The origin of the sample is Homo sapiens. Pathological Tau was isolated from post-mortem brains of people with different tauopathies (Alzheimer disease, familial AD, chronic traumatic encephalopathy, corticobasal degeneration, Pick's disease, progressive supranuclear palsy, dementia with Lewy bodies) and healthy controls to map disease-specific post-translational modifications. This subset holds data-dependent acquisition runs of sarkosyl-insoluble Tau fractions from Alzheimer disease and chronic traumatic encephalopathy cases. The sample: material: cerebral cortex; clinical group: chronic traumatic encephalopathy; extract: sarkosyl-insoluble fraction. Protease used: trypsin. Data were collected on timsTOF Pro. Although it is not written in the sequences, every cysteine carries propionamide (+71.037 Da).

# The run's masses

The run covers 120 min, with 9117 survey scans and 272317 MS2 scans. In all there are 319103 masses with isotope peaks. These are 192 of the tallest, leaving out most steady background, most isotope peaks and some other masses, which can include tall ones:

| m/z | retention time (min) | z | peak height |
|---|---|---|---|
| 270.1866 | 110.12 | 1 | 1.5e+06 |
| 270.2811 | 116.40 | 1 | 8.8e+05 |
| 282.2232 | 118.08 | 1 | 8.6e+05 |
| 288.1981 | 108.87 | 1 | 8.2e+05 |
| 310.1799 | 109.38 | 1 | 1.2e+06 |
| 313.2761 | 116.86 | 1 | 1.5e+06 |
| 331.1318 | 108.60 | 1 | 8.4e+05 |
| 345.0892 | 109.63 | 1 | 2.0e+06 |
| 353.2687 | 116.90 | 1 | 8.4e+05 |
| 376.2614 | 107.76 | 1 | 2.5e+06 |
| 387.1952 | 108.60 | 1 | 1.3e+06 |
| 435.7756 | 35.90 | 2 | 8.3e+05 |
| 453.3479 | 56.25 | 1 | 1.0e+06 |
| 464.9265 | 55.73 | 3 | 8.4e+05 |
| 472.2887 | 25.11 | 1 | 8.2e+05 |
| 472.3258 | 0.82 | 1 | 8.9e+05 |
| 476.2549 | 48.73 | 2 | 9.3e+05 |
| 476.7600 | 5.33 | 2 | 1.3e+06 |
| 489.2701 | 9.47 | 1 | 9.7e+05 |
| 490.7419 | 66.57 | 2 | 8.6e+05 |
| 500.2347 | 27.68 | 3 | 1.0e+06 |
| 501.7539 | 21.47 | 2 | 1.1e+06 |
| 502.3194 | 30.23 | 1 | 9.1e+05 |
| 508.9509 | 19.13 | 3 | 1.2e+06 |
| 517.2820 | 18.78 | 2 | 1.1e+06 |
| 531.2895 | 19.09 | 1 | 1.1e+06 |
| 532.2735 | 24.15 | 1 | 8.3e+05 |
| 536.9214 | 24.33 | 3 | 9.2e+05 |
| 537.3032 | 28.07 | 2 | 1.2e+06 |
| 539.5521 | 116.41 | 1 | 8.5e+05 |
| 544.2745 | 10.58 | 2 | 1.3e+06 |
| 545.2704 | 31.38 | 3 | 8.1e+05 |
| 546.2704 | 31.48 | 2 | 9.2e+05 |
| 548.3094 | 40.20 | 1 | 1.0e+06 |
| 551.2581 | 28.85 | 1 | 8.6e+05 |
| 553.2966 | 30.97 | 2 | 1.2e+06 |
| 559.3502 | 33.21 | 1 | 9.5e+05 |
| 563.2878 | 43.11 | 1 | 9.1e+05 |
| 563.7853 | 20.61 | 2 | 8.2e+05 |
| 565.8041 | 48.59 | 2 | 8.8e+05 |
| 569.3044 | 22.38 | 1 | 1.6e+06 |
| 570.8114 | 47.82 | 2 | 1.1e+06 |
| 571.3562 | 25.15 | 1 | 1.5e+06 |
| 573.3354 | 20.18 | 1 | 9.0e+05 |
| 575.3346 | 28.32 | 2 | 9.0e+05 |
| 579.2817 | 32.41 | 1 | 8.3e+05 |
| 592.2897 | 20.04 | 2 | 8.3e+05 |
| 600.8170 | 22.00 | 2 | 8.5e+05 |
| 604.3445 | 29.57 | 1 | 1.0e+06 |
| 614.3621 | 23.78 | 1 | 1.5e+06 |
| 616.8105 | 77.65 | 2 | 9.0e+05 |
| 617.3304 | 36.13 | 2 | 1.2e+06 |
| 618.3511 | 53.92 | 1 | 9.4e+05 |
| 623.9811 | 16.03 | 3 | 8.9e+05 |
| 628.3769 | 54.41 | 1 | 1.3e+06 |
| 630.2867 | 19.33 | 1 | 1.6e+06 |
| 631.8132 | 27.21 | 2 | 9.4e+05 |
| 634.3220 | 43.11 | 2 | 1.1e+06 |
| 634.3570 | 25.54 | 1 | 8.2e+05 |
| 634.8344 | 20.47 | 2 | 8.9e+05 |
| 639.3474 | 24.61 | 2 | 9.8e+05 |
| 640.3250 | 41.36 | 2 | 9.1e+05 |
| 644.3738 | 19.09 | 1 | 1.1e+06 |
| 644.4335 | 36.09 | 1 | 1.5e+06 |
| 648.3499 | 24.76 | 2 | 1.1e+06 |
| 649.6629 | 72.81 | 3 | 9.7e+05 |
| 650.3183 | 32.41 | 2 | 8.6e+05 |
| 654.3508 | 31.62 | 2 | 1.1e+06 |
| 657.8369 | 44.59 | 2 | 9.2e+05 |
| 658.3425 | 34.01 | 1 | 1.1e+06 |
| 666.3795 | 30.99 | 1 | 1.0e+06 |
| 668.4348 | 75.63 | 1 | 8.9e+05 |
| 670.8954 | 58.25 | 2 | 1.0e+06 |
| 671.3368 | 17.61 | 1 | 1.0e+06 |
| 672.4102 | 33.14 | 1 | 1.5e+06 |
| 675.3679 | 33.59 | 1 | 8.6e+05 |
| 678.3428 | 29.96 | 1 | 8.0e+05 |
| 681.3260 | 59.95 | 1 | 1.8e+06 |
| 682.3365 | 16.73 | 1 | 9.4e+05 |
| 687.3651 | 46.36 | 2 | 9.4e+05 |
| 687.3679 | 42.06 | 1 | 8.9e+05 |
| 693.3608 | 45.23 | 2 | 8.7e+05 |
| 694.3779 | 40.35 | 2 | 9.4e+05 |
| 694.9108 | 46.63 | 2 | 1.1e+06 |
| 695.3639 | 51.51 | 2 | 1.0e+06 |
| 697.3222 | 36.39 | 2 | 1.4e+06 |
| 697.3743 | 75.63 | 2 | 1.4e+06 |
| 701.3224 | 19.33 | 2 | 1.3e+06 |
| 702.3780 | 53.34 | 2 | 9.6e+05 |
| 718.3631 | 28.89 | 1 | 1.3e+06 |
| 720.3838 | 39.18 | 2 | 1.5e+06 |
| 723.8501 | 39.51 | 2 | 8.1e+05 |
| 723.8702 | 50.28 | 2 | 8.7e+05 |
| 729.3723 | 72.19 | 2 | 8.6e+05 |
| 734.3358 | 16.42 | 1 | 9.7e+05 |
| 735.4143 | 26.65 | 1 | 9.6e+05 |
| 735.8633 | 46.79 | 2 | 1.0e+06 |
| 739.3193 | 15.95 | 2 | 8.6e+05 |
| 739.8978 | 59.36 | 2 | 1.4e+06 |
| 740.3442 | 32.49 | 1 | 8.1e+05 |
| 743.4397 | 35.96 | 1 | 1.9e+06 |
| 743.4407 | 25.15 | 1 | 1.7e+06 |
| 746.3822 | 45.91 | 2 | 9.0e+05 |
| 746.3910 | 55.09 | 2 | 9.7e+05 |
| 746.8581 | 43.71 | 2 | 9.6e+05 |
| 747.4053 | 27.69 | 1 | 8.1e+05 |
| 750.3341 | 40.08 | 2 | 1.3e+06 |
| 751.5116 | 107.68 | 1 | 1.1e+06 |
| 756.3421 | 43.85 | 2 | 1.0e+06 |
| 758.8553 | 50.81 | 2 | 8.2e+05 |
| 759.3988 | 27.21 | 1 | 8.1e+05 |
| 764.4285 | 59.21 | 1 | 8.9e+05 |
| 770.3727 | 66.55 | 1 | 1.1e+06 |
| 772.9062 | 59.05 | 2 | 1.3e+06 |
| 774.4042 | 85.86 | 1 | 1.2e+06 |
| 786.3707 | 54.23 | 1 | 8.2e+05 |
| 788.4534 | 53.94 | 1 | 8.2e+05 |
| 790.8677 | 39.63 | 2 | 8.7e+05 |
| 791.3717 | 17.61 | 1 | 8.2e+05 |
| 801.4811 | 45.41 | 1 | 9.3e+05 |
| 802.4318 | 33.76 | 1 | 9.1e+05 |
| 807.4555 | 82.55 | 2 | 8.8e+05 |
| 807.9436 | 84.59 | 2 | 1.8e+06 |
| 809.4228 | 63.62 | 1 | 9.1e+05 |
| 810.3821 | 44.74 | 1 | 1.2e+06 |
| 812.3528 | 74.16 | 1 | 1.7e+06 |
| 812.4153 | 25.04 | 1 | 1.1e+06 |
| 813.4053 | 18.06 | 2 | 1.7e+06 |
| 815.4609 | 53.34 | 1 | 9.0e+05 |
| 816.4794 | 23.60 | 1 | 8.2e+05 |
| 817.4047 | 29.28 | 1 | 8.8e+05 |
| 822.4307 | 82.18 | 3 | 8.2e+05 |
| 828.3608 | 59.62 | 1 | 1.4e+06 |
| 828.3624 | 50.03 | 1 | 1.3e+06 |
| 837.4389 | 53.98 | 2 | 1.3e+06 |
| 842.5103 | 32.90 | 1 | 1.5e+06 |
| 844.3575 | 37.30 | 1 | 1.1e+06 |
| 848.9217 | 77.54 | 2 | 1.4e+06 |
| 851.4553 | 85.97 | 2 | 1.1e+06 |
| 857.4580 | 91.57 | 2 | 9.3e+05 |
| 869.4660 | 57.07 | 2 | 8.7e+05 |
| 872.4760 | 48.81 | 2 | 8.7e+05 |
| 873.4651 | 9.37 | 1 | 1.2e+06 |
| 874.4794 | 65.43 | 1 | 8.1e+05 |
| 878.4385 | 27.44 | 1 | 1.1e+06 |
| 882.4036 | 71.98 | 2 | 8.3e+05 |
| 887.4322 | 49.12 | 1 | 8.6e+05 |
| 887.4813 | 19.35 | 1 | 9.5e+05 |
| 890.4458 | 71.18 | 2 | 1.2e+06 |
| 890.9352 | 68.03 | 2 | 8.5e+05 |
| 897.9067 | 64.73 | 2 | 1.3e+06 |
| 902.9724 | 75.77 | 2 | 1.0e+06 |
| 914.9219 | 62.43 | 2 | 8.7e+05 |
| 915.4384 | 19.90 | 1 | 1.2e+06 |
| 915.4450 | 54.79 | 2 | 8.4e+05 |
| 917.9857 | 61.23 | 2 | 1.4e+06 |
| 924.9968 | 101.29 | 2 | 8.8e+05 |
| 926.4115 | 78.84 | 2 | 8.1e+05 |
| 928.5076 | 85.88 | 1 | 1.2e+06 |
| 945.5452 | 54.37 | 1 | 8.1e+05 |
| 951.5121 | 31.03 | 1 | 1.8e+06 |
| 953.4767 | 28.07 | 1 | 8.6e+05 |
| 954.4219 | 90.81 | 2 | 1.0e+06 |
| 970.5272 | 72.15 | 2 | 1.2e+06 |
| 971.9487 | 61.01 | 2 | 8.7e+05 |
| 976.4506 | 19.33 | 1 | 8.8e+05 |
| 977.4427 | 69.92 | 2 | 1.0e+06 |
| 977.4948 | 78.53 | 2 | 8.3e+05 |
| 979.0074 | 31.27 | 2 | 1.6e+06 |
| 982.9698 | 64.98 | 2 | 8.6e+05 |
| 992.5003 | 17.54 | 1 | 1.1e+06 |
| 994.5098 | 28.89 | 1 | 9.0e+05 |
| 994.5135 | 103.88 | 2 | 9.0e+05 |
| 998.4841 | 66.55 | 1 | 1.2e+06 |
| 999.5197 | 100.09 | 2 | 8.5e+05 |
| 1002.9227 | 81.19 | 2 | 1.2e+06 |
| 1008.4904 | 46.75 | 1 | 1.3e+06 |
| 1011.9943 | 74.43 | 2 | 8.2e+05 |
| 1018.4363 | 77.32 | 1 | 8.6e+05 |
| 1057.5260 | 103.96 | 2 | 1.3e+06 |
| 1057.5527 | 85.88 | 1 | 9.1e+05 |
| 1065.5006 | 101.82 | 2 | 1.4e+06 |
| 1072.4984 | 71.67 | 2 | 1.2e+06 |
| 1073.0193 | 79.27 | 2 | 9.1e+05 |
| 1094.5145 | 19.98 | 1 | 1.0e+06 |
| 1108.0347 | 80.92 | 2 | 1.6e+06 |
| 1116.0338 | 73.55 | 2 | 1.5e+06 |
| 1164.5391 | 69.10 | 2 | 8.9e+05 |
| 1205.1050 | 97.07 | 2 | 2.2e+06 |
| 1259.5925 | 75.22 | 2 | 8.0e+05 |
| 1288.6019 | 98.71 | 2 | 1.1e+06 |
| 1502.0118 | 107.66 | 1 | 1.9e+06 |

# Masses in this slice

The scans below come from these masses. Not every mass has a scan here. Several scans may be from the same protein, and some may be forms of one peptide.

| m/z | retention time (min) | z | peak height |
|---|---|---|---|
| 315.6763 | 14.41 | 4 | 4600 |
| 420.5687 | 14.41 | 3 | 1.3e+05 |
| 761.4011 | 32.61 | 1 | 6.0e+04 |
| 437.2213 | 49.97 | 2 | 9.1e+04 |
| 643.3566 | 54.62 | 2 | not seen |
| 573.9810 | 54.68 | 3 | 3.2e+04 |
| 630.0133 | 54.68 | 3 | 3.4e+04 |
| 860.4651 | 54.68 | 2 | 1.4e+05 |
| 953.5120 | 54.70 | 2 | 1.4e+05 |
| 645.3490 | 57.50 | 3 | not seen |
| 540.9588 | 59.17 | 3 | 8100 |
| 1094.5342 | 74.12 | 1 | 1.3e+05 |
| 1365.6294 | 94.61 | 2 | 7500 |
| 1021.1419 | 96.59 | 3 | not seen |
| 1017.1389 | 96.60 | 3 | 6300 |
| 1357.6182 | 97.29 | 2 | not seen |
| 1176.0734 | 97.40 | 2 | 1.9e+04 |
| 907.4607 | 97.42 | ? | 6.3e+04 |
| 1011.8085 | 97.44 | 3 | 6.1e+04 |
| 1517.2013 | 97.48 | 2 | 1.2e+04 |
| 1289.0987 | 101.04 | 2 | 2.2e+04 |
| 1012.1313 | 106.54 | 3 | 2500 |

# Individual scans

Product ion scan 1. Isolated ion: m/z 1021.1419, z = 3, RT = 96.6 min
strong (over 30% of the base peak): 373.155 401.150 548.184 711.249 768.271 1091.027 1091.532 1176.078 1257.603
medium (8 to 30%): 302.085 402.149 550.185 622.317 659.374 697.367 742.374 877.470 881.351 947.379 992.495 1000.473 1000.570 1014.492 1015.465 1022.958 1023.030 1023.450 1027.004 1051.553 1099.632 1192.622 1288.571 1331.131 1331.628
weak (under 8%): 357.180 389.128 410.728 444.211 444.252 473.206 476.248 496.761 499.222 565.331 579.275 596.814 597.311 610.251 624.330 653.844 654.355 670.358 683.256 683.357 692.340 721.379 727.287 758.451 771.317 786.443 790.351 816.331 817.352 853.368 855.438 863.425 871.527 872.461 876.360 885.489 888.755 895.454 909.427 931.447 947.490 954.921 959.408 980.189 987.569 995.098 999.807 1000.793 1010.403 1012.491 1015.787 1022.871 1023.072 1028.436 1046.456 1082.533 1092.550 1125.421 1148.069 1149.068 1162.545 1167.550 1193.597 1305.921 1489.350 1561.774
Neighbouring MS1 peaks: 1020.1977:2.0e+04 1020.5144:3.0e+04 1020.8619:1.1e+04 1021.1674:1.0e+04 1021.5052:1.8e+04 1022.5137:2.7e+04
Top hit: [+27.9949]-CDVMYGIEDTQDTVSLTVDGVVFHYR
Chance of being right: 40%
Source protein: Versican core protein (VCAN, P13611), if the peptide is right
What each peak is: y4+ (622.317); y5+ (721.379); y6++ (410.728); y7+ (877.470); y8+ (992.495); y8++ (496.761); y10+ (1192.622); y10++ (596.814); y19++ (1091.027); y21++ (1176.078); y22++ (1257.603); b4+ (548.184); b5+ (711.249); b6+ (768.271); b7+ (881.351); b8+ (1010.403); b9+ (1125.421); y19-NH3++ (1082.533); y21-NH3++ (1167.550); a5+ (683.256); p-NH3+++ (1015.465); QDTV internal (444.211); y10++ isotope (597.311); y19++ isotope (1091.532)

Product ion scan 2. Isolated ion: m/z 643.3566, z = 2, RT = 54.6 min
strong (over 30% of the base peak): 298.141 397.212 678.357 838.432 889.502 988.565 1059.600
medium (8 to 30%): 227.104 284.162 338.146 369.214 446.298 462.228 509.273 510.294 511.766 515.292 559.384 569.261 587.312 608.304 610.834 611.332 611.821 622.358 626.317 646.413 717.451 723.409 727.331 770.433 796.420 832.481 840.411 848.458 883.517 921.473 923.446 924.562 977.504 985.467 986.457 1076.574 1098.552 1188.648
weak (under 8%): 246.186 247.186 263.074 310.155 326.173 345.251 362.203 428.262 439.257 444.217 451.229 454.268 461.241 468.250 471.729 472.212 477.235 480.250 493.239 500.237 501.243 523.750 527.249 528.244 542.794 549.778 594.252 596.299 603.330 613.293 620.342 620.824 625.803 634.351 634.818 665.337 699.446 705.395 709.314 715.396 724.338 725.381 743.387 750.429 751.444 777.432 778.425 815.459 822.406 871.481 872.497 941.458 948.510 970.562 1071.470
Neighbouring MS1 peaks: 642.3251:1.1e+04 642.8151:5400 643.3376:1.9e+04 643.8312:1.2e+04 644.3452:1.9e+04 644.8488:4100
Top hit: PEAVGDASLTVVK
Chance of being right: 99%
Source protein: Versican core protein (VCAN, P13611)
What each peak is: y3+ (345.251); y4+ (446.298); y5+ (559.384); y6+ (646.413); y7+ (717.451); y8+ (832.481); y9+ (889.502); y10+ (988.565); y11+ (1059.600); y12+ (1188.648); b2+ (227.104); b3+ (298.141); b4+ (397.212); b6+ (569.261); b8+ (727.331); b9+ (840.411); b10+ (941.458); y7-H2O+ (699.446); y8-NH3+ (815.459); y9-H2O+ (871.481); y10-H2O+ (970.562); b8-H2O+ (709.314); b9-H2O+ (822.406); b10-H2O+ (923.446); a4+ (369.214); p-H2O++ (634.351)

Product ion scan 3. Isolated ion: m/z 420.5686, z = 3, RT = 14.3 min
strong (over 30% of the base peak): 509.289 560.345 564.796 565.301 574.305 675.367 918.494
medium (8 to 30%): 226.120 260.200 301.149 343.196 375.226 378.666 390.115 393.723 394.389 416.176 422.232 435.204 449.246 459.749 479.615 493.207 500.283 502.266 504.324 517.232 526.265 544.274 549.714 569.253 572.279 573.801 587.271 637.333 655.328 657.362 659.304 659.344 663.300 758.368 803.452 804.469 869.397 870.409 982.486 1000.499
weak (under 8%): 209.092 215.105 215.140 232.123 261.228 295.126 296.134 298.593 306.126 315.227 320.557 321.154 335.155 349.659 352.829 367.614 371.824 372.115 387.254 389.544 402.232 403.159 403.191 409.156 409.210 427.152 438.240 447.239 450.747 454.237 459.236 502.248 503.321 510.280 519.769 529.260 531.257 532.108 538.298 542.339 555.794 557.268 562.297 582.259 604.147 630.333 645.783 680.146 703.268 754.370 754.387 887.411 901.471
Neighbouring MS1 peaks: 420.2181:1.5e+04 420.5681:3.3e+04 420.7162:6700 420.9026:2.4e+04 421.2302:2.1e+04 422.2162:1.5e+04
Top hit: IEVDKN[+0.9840]GKDLK
Chance of being right: 99%
Source protein: Versican core protein (VCAN, P13611)
What each peak is: y2+ (260.200); y3+ (375.226); y4+ (503.321); y5+ (560.345); y6+ (675.367); y7+ (803.452); y7++ (402.232); y8+ (918.494); y8++ (459.749); y9++ (509.289); y10++ (573.801); b9+ (1000.499); y5-H2O+ (542.339); y6-H2O+ (657.362); y7-NH3++ (393.723); y8-NH3+ (901.471); y8-H2O++ (450.747); y9-H2O++ (500.283); y10-H2O++ (564.796); y10-NH3++ (565.301); b9-H2O+ (982.486); a2+ (215.140); VDK internal (343.196); DKN[+0.9840]G internal (416.176)

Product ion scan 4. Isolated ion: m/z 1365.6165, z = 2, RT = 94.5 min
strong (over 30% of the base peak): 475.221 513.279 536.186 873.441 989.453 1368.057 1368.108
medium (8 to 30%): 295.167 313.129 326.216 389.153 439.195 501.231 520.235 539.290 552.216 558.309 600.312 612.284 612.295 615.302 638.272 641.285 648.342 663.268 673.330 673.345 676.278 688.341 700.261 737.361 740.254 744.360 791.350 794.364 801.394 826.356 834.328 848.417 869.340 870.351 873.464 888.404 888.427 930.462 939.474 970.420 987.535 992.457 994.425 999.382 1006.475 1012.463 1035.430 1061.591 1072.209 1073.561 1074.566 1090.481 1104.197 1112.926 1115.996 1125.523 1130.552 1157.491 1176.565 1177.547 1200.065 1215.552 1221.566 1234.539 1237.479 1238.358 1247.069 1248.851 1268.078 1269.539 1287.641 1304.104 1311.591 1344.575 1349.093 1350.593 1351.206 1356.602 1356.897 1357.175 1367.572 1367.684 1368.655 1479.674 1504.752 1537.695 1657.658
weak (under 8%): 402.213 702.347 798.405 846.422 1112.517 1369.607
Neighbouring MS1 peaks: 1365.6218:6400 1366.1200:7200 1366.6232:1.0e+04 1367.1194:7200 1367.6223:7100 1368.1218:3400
Top hit: CDVM[+15.9949]YGIEDTQDTVSLTVDGVVFH
Chance of being right: 80%
Source protein: Versican core protein (VCAN, P13611), if the peptide is right
What each peak is: y3+ (402.213); y5+ (558.309); y6+ (673.330); y8+ (873.441); y10+ (1073.561); b3+ (389.153); b4+ (536.186); b7+ (869.340); b14+ (1657.658); p-H2O++ (1356.602)

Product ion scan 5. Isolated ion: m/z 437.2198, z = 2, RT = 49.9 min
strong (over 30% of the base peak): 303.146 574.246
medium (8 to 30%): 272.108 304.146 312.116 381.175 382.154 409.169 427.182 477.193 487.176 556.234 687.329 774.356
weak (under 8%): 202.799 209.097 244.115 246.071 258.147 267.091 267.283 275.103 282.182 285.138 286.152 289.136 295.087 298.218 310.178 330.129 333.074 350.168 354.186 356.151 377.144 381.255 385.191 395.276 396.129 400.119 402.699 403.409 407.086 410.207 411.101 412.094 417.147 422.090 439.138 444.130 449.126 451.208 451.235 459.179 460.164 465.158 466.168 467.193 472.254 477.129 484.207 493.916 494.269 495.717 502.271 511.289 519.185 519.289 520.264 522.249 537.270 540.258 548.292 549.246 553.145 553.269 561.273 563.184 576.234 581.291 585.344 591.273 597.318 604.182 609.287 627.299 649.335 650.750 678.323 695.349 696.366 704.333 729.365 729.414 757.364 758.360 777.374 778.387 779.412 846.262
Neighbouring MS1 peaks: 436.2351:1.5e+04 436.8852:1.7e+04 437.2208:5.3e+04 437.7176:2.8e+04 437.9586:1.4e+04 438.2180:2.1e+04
Top hit: VSLPCHF
Chance of being right: 99%
Source protein: Versican core protein (VCAN, P13611)
What each peak is: y2+ (303.146); y3+ (477.193); y4+ (574.246); y5+ (687.329); y6+ (774.356); y2-H2O+ (285.138); y3-H2O+ (459.179); y4-H2O+ (556.234); b3-H2O+ (282.182); LPC internal (385.191); PCH internal (409.169); LPCH internal (522.249)

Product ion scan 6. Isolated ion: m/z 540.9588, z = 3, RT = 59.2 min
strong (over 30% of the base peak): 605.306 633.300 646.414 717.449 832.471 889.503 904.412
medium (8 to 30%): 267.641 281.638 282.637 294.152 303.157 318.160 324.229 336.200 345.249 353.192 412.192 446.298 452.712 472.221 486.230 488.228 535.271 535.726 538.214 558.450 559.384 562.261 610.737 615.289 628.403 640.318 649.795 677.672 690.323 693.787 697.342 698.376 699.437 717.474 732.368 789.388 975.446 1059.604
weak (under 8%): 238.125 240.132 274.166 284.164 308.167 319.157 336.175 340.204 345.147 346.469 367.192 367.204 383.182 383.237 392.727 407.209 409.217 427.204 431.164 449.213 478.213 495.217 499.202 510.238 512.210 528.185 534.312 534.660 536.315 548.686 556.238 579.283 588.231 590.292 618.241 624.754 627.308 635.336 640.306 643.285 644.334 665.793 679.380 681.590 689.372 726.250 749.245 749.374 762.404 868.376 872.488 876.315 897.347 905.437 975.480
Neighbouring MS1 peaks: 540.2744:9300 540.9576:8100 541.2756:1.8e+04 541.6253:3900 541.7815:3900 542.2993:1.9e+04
Against scan 2, this peptide measures about 335.16 Da heavier. Recurring here: that scan's y3+, y4+, y5+, y6+, y7+, y8+, y9+ and y11+. Moved by the same mass: scan 2's b2+ to 562.261 (b5+ here), b3+ to 633.300 (b6+ here), b4+ to 732.368 (b7+ here), b6+ to 904.412 (b9+ here).
Top hit: PTHPEAVGDASLTVVK
Chance of being right: 99%
Source protein: Versican core protein (VCAN, P13611)
What each peak is: y3+ (345.249); y4+ (446.298); y5+ (559.384); y6+ (646.414); y7+ (717.449); y8+ (832.471); y9+ (889.503); y11+ (1059.604); y15++ (762.404); b5+ (562.261); b5++ (281.638); b6+ (633.300); b7+ (732.368); b8+ (789.388); b9+ (904.412); b9++ (452.712); b10+ (975.446); b10++ (488.228); y6-H2O+ (628.403); y7-H2O+ (699.437); b3-H2O+ (318.160); b6-H2O+ (615.289); b12-H2O++ (579.283); a3+ (308.167); a6+ (605.306)

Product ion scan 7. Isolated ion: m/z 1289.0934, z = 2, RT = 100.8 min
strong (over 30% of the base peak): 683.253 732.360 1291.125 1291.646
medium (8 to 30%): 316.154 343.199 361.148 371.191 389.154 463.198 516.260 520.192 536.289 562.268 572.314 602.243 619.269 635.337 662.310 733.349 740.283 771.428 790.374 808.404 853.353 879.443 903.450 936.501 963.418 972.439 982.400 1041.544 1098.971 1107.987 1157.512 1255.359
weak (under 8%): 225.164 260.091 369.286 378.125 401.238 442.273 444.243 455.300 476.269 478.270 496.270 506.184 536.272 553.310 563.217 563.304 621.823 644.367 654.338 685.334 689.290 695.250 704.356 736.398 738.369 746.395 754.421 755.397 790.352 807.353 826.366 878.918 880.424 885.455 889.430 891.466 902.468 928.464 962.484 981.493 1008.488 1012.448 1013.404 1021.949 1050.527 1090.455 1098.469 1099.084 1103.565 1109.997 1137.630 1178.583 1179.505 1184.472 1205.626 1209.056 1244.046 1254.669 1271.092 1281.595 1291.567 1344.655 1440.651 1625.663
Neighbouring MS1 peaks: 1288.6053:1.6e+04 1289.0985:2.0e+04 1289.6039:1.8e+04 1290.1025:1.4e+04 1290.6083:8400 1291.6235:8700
Top hit: CDVMYGIEDTQDTVSLTVDGVVF
Chance of being right: 90%
Source protein: Versican core protein (VCAN, P13611)
What each peak is: y5+ (536.272); y6+ (635.337); y7+ (736.398); y9+ (936.501); b3+ (389.154); b4+ (520.192); b5+ (683.253); b6+ (740.283); b7+ (853.353); b8+ (982.400); a3+ (361.148)

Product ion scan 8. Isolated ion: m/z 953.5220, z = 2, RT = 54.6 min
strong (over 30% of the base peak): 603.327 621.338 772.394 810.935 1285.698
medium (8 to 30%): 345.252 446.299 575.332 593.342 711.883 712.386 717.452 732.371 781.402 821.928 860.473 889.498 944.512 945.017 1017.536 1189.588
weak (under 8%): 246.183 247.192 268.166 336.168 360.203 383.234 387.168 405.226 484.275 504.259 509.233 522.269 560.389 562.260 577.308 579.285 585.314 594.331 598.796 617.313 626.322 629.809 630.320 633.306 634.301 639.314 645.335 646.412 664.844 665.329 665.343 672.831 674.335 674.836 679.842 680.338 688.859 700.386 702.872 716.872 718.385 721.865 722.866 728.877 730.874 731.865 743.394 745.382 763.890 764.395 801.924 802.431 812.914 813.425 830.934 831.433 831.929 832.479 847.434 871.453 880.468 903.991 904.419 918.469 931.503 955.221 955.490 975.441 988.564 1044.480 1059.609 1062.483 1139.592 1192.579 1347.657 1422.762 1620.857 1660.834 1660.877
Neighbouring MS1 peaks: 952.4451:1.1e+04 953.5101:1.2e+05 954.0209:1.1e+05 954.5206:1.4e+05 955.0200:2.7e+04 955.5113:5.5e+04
Against scan 6, the neutral mass is about 285.17 Da heavier. The peaks in common include that scan's y3+, y4+, y6+, y7+, y8+, y9+ and y11+. Shifted by that mass: that scan's b5+ to 847.434 (b8+ here), b6+ to 918.469 (b9+ here), b7+ to 1017.536 (b10+ here), b9+ to 1189.588 (b12+ here).
Top hit: VSVPTHPEAVGDASLTVVK
Chance of being right: 99%
Source protein: Versican core protein (VCAN, P13611)
What each peak is: y2+ (246.183); y3+ (345.252); y4+ (446.299); y6+ (646.412); y7+ (717.452); y8+ (832.479); y9+ (889.498); y10+ (988.564); y11+ (1059.609); y13+ (1285.698); y14+ (1422.762); y14++ (711.883); y16+ (1620.857); y16++ (810.935); y17++ (860.473); y18++ (903.991); b4+ (383.234); b5+ (484.275); b6+ (621.338); b7+ (718.385); b8+ (847.434); b9+ (918.469); b10+ (1017.536); b12+ (1189.588); b14+ (1347.657); b14++ (674.335); b15++ (730.874); b16++ (781.402); b17+ (1660.834); b17++ (830.934); b18++ (880.468); y14-H2O++ (702.872); y16-H2O++ (801.924); y16-NH3++ (802.431); b3-H2O+ (268.166); b6-H2O+ (603.327); b7-H2O+ (700.386); b14-H2O++ (665.329); b15-H2O++ (721.865); b16-H2O++ (772.394); b17-H2O++ (821.928); b18-H2O++ (871.453); a6+ (593.342); p-H2O++ (944.512); p-NH3++ (945.017); PTH internal (336.168); PTHPE internal (562.260); b14++ isotope (674.836); y14++ isotope (712.386); b17++ isotope (831.433); b17++ 2nd isotope (831.929)

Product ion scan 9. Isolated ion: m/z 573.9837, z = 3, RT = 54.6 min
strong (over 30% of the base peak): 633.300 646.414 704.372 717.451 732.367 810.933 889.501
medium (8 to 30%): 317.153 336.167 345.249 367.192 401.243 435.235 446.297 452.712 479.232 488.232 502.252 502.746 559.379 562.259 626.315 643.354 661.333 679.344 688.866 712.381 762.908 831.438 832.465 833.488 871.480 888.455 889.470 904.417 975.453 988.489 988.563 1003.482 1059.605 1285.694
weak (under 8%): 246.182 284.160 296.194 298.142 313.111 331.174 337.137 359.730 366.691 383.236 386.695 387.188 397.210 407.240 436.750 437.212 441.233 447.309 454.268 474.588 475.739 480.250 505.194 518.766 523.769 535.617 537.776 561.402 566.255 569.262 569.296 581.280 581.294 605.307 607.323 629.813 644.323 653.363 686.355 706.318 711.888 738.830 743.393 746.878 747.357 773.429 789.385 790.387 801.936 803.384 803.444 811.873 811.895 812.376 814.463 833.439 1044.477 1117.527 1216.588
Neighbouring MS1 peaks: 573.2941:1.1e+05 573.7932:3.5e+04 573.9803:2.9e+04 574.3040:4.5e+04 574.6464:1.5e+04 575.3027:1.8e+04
Compared with scan 6, this peptide measures about 99.07 Da heavier. Shared peaks include scan 6's y3+, y4+, y5+, y6+, y7+, y8+, y9+ and y11+. Moved by the same mass, divided by the ion's charge: that scan's b5+ to 661.333 (b6+ here), b5++ to 331.174 (b6++ here), b6+ to 732.367 (b7+ here), b7+ to 831.438 (b8+ here), b8+ to 888.455 (b9+ here).
Top hit: VPTHPEAVGDASLTVVK
Chance of being right: 99%
Source protein: Versican core protein (VCAN, P13611)
What each peak is: y2+ (246.182); y3+ (345.249); y4+ (446.297); y5+ (559.379); y6+ (646.414); y7+ (717.451); y8+ (832.465); y9+ (889.501); y10+ (988.563); y11+ (1059.605); y13+ (1285.694); y13++ (643.354); y14++ (711.888); y16++ (810.933); b4+ (435.235); b6+ (661.333); b6++ (331.174); b7+ (732.367); b7++ (366.691); b8+ (831.438); b9+ (888.455); b10+ (1003.482); b10++ (502.252); b12++ (581.280); y8-H2O+ (814.463); y9-H2O+ (871.480); y16-H2O++ (801.936); b14-H2O++ (679.344); a4+ (407.240); a7+ (704.372); a8+ (803.444); PEA internal (298.142); PTH internal (336.167); DASL internal (387.188); PEAV internal (397.210); PTHPE internal (562.259); PTHPEA internal (633.300)

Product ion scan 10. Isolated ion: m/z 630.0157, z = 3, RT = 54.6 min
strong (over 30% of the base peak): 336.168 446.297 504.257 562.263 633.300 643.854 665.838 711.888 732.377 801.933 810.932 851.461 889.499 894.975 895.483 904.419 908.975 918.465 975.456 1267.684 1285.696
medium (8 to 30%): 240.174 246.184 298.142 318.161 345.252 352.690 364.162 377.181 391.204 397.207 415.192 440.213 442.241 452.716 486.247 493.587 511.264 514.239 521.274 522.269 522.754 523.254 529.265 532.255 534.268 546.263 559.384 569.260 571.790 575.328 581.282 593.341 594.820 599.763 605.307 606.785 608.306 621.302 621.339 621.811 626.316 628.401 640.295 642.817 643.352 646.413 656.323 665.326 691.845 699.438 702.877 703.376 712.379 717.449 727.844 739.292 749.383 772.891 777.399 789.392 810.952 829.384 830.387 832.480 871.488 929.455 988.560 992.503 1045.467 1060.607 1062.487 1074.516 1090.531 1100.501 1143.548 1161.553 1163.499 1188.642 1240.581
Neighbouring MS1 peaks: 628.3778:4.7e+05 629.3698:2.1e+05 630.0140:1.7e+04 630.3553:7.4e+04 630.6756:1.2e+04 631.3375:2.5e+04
Against scan 8, the neutral mass is about 18.00 Da lighter. Shared peaks include scan 8's y4+, y6+, y7+, y8+, y9+, y10+, y13+ and y14++. Shifted by that mass, divided by the ion's charge: scan 8's b14++ to 665.326, y16++ to 801.933, y17++ to 851.461, y18++ to 894.975.
Top hit: VSVPT[-18.0106]HPEAVGDASLTVVK
Chance of being right: 60%
Not ruled out: VSVPTHPE[-18.0106]AVGDASLTVVK (prob. 10%); VS[-18.0106]VPTHPEAVGDASLTVVK (prob. 5%)
Too few site-determining ions to place the modification firmly.
Source protein: Versican core protein (VCAN, P13611), if the peptide is right
What each peak is (best match): y2+ (246.184); y3+ (345.252); y4+ (446.297); y5+ (559.384); y6+ (646.413); y7+ (717.449); y8+ (832.480); y9+ (889.499); y10+ (988.560); y12+ (1188.642); y12++ (594.820); y13+ (1285.696); y13++ (643.352); y14++ (711.888); y16++ (801.933); y17++ (851.461); y18++ (894.975); b13++ (621.811); b14++ (665.326); y6-H2O+ (628.401); y7-H2O+ (699.438); y9-H2O+ (871.488); y13-H2O+ (1267.684); y14-H2O++ (702.877); y14-NH3++ (703.376); b14-H2O++ (656.323); PEA internal (298.142); HPE internal (364.162); PEAV internal (397.207); PEAVGD internal (569.260); y18++ isotope (895.483)

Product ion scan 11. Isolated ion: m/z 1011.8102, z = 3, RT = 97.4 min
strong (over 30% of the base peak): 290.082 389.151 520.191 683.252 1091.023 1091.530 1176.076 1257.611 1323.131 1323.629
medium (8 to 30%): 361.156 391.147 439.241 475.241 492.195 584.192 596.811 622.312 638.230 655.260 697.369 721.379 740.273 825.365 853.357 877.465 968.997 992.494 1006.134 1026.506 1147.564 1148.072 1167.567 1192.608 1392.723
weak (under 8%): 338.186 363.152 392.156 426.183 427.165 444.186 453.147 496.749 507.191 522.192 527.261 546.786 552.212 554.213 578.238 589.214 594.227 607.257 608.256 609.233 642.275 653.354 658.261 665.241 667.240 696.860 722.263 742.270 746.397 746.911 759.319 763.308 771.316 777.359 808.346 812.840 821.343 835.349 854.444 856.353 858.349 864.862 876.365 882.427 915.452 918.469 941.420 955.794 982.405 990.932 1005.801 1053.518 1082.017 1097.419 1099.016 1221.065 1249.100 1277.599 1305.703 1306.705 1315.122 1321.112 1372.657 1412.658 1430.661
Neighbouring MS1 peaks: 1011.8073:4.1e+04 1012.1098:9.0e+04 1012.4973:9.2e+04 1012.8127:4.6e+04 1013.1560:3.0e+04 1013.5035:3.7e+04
Compared with scan 7, this peptide measures about 456.24 Da heavier. The peaks in common include scan 7's b3+, b4+, b5+, b6+, b7+ and b8+. Moved by the same mass: that scan's y5+ to 992.494 (y8+ here), y7+ to 1192.608 (y10+ here), y9+ to 1392.723 (y12+ here).
Top hit: CDVMYGIEDTQDTVSLTVDGVVFHYR
Chance of being right: 99%
Source protein: Versican core protein (VCAN, P13611)
What each peak is: y2+ (338.186); y3+ (475.241); y4+ (622.312); y5+ (721.379); y7+ (877.465); y7++ (439.241); y8+ (992.494); y8++ (496.749); y10+ (1192.608); y10++ (596.811); y11+ (1305.703); y11++ (653.354); y12+ (1392.723); y12++ (696.860); y13++ (746.397); y15++ (854.444); y16++ (918.469); y17++ (968.997); y18++ (1026.506); y19++ (1091.023); y20++ (1147.564); y21++ (1176.076); y22++ (1257.611); y23++ (1323.131); y23+++ (882.427); y24++ (1372.657); y24+++ (915.452); b2+ (290.082); b3+ (389.151); b4+ (520.191); b5+ (683.252); b6+ (740.273); b7+ (853.357); b8+ (982.405); b9+ (1097.419); y19-H2O++ (1082.017); y21-NH3++ (1167.567); y22-NH3++ (1249.100); b5-H2O+ (665.241); b6-H2O+ (722.263); b7-H2O+ (835.349); a3+ (361.156); a4+ (492.195); a5+ (655.260); a7+ (825.365); p-H2O+++ (1005.801); p-NH3+++ (1006.134); y19++ isotope (1091.530); y20++ isotope (1148.072); y11+ isotope (1306.705); y23++ isotope (1323.629)

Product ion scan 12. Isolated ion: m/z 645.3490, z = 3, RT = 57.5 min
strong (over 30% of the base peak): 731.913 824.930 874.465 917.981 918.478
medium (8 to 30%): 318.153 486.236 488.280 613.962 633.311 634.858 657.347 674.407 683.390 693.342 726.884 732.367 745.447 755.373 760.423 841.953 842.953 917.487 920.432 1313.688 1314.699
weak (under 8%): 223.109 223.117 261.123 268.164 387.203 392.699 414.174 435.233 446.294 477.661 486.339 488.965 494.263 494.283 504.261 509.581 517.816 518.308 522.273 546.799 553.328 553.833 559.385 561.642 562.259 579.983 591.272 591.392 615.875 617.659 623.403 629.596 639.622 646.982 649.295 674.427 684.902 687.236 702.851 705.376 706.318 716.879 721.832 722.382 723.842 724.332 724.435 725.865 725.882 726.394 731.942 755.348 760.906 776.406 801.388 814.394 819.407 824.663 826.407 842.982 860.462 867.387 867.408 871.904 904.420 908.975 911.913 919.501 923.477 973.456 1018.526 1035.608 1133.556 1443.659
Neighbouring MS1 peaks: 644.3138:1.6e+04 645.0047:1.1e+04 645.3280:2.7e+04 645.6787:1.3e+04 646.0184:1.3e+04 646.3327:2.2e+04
Relative to scan 8, the neutral mass is about 28.00 Da heavier. Recurring here: that scan's b9+ and y4+. Shifted by that mass: that scan's y6+ to 674.407, y7+ to 745.447, y8+ to 860.462, y9+ to 917.487, y13+ to 1313.688.
Top hit: VSVPTHPEAVGDAS[+27.9949]LTVVK
Chance of being right: 90%
Source protein: Versican core protein (VCAN, P13611)
What each peak is: y4+ (446.294); y5+ (559.385); y6+ (674.407); y7+ (745.447); y8+ (860.462); y9+ (917.487); y13+ (1313.688); y13++ (657.347); y14++ (725.882); y15++ (776.406); y16++ (824.930); y17++ (874.465); y18++ (917.981); b9+ (918.478); y14-H2O++ (716.879); y18-H2O++ (908.975); b3-H2O+ (268.164); VPTH internal (435.233); PTHPE internal (562.259); y13+ isotope (1314.699)

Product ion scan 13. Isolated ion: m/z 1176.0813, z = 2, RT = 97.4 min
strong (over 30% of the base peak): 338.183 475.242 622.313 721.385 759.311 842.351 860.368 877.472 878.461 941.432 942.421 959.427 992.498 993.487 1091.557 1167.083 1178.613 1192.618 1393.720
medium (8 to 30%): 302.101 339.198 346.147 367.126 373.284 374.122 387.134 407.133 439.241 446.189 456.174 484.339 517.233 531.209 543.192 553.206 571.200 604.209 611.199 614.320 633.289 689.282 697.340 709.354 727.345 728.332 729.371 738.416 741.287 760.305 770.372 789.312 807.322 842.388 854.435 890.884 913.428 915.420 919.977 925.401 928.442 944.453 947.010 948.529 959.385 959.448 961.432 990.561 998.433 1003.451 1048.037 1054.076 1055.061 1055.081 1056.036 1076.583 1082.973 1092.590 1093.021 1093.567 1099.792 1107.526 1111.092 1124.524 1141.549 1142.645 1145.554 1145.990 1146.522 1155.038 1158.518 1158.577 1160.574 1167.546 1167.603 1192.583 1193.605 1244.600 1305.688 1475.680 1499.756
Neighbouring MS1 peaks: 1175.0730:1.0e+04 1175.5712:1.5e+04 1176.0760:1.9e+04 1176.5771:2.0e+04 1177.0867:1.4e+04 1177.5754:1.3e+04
Compared with scan 11, this peptide measures about 682.26 Da lighter. The peaks in common include that scan's y3+, y4+, y5+, y7+, y8+, y10+, y11+ and y15++.
Top hit: GIEDTQDTVSLTVDGVVFHYR
Chance of being right: 99%
Source protein: Versican core protein (VCAN, P13611)
What each peak is: y2+ (338.183); y3+ (475.242); y4+ (622.313); y5+ (721.385); y7+ (877.472); y8+ (992.498); y9+ (1091.557); y10+ (1192.618); y11+ (1305.688); y15++ (854.435); b7+ (759.311); b8+ (860.368); b9+ (959.427); b8-H2O+ (842.351); b9-H2O+ (941.432); b9-NH3+ (942.421); b11-H2O+ (1141.549); p-H2O++ (1167.083); TQDT internal (446.189)

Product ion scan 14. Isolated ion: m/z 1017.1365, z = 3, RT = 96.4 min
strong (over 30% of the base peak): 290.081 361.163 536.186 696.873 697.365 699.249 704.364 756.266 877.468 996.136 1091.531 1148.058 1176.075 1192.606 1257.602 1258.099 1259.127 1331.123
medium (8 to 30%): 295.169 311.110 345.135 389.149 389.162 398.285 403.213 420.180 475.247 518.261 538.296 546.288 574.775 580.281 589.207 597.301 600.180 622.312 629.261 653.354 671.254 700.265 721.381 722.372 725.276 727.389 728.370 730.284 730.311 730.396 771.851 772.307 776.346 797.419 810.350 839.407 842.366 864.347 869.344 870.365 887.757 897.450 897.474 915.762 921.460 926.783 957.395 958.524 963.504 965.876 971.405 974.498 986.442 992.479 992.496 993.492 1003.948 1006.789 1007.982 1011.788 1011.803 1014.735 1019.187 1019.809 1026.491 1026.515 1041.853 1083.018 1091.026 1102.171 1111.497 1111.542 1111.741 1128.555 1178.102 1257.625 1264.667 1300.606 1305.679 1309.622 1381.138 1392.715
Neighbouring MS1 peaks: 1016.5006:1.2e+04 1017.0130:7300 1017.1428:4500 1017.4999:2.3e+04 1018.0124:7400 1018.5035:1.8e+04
Against scan 11, the neutral mass is about 15.98 Da heavier. Recurring here: that scan's y11+, y11++, y12+, y12++, y18++, y19++, y21++ and y22++. Shifted by that mass, divided by the ion's charge: that scan's b6+ to 756.266, b7+ to 869.344, y23++ to 1331.123, y23+++ to 887.757.
Top hit: CDVM[+15.9949]YGIEDTQDTVSLTVDGVVFHYR
Chance of being right: 99%
Source protein: Versican core protein (VCAN, P13611)
What each peak is: y3+ (475.247); y4+ (622.312); y5+ (721.381); y7+ (877.468); y8+ (992.496); y9++ (546.288); y10+ (1192.606); y11+ (1305.679); y11++ (653.354); y12+ (1392.715); y12++ (696.873); y18++ (1026.515); y19++ (1091.026); y21++ (1176.075); y22++ (1257.602); y23++ (1331.123); y23+++ (887.757); b2+ (290.081); b3+ (389.149); b4+ (536.186); b5+ (699.249); b6+ (756.266); b7+ (869.344); y5-NH3+ (704.364); y8-H2O+ (974.498); a5+ (671.254); y19++ isotope (1091.531); y22++ isotope (1258.099)

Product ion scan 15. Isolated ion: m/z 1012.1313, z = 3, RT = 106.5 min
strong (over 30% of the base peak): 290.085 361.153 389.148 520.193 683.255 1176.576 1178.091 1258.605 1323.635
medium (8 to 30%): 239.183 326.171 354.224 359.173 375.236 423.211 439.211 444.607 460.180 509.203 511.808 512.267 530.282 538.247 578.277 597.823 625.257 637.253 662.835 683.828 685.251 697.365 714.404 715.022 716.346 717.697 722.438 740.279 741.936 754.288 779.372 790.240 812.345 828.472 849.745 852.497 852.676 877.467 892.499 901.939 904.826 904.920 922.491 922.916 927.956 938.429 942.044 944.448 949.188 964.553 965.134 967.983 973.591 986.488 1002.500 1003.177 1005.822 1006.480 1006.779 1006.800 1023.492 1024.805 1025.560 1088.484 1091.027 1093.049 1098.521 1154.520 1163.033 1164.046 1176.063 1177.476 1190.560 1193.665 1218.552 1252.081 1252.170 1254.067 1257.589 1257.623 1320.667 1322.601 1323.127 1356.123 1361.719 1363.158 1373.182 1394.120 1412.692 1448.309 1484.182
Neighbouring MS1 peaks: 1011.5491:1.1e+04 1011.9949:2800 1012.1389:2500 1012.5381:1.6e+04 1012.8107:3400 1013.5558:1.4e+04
Top hit: CDVMYGIEDTQ[+0.9840]DTVSLTVDGVVFHYR
Chance of being right: 15%
Not ruled out: CDVMYGIEDTQDTVSLTVDGVVFHYR with an M+1 precursor (prob. 10%)
The 1 Da shift has two readings: isotope or deamidation.
Source protein: Versican core protein (VCAN, P13611), if the peptide is right
What each peak is (best match): y7+ (877.467); y21++ (1176.576); y23++ (1323.635); y24++ (1373.182); b2+ (290.085); b3+ (389.148); b4+ (520.193); b5+ (683.255); b6+ (740.279); a3+ (361.153); p-NH3+++ (1006.480)

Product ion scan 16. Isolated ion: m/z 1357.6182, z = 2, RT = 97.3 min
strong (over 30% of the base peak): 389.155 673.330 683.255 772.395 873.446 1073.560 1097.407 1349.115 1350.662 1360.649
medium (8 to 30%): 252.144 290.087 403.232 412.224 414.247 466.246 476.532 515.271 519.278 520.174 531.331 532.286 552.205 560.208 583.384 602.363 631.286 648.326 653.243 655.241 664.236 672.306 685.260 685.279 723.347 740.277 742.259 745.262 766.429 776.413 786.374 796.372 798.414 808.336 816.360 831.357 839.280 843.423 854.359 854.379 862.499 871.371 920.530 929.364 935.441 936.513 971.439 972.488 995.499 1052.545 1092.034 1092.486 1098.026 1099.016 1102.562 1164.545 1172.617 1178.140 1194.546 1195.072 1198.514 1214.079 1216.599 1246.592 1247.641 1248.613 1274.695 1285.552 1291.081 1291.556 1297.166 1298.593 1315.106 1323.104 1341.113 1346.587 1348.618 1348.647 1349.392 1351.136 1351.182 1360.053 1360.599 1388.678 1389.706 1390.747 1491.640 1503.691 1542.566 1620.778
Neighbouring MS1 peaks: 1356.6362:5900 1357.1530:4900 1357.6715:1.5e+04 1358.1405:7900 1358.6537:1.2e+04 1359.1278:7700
Against scan 7, this peptide measures about 137.05 Da heavier. The peaks in common include scan 7's b3+, b5+ and b6+. Shifted by that mass: that scan's y5+ to 673.330 (y6+ here), y6+ to 772.395 (y7+ here), y7+ to 873.446 (y8+ here), y9+ to 1073.560 (y10+ here).
Top hit: CDVMYGIEDTQDTVSLTVDGVVFH
Chance of being right: 90%
Source protein: Versican core protein (VCAN, P13611)
What each peak is: y6+ (673.330); y7+ (772.395); y8+ (873.446); y10+ (1073.560); y11+ (1172.617); y13+ (1388.678); y20++ (1098.026); b3+ (389.155); b5+ (683.255); b6+ (740.277); b9+ (1097.407); p-H2O++ (1348.618); p-NH3++ (1349.115); GVVF internal (403.232)

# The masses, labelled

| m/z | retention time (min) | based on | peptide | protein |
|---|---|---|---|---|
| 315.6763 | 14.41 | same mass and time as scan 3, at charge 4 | IEVDKN[+0.9840]GKDLK | VCAN |
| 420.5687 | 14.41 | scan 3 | IEVDKN[+0.9840]GKDLK | VCAN |
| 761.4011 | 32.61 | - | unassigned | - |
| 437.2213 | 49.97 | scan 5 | VSLPCHF | VCAN |
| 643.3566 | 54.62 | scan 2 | PEAVGDASLTVVK | VCAN |
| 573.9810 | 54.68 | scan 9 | VPTHPEAVGDASLTVVK | VCAN |
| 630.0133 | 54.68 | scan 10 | VSVPT[-18.0106]HPEAVGDASLTVVK (uncertain) | VCAN, if the peptide is right |
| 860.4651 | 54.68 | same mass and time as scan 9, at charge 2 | VPTHPEAVGDASLTVVK | VCAN |
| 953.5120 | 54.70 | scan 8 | VSVPTHPEAVGDASLTVVK | VCAN |
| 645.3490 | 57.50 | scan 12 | VSVPTHPEAVGDAS[+27.9949]LTVVK | VCAN |
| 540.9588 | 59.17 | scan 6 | PTHPEAVGDASLTVVK | VCAN |
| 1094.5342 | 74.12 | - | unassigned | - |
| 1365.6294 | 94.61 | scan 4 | CDVM[+15.9949]YGIEDTQDTVSLTVDGVVFH (uncertain) | VCAN, if the peptide is right |
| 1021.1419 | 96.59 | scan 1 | [+27.9949]-CDVMYGIEDTQDTVSLTVDGVVFHYR (only a guess) | VCAN, if the peptide is right |
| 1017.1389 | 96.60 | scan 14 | CDVM[+15.9949]YGIEDTQDTVSLTVDGVVFHYR | VCAN |
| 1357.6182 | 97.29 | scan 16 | CDVMYGIEDTQDTVSLTVDGVVFH | VCAN |
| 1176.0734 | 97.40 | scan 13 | GIEDTQDTVSLTVDGVVFHYR | VCAN |
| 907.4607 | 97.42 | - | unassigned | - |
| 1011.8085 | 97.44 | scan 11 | CDVMYGIEDTQDTVSLTVDGVVFHYR | VCAN |
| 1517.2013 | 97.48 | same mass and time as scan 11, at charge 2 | CDVMYGIEDTQDTVSLTVDGVVFHYR | VCAN |
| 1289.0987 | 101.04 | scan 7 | CDVMYGIEDTQDTVSLTVDGVVF | VCAN |
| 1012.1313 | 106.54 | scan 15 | CDVMYGIEDTQ[+0.9840]DTVSLTVDGVVFHYR (only a guess) | VCAN, if the peptide is right |

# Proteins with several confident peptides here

- Scans 2, 3, 5, 6, 7, 8, 9, 11, 12, 13, 14 and 16: 10 peptides of Versican core protein (VCAN, P13611). These scans cover residues 40-46, 69-79, 101-119 and 130-155 of its 3396 residues. Scans 1, 4, 10 and 15 may belong here too.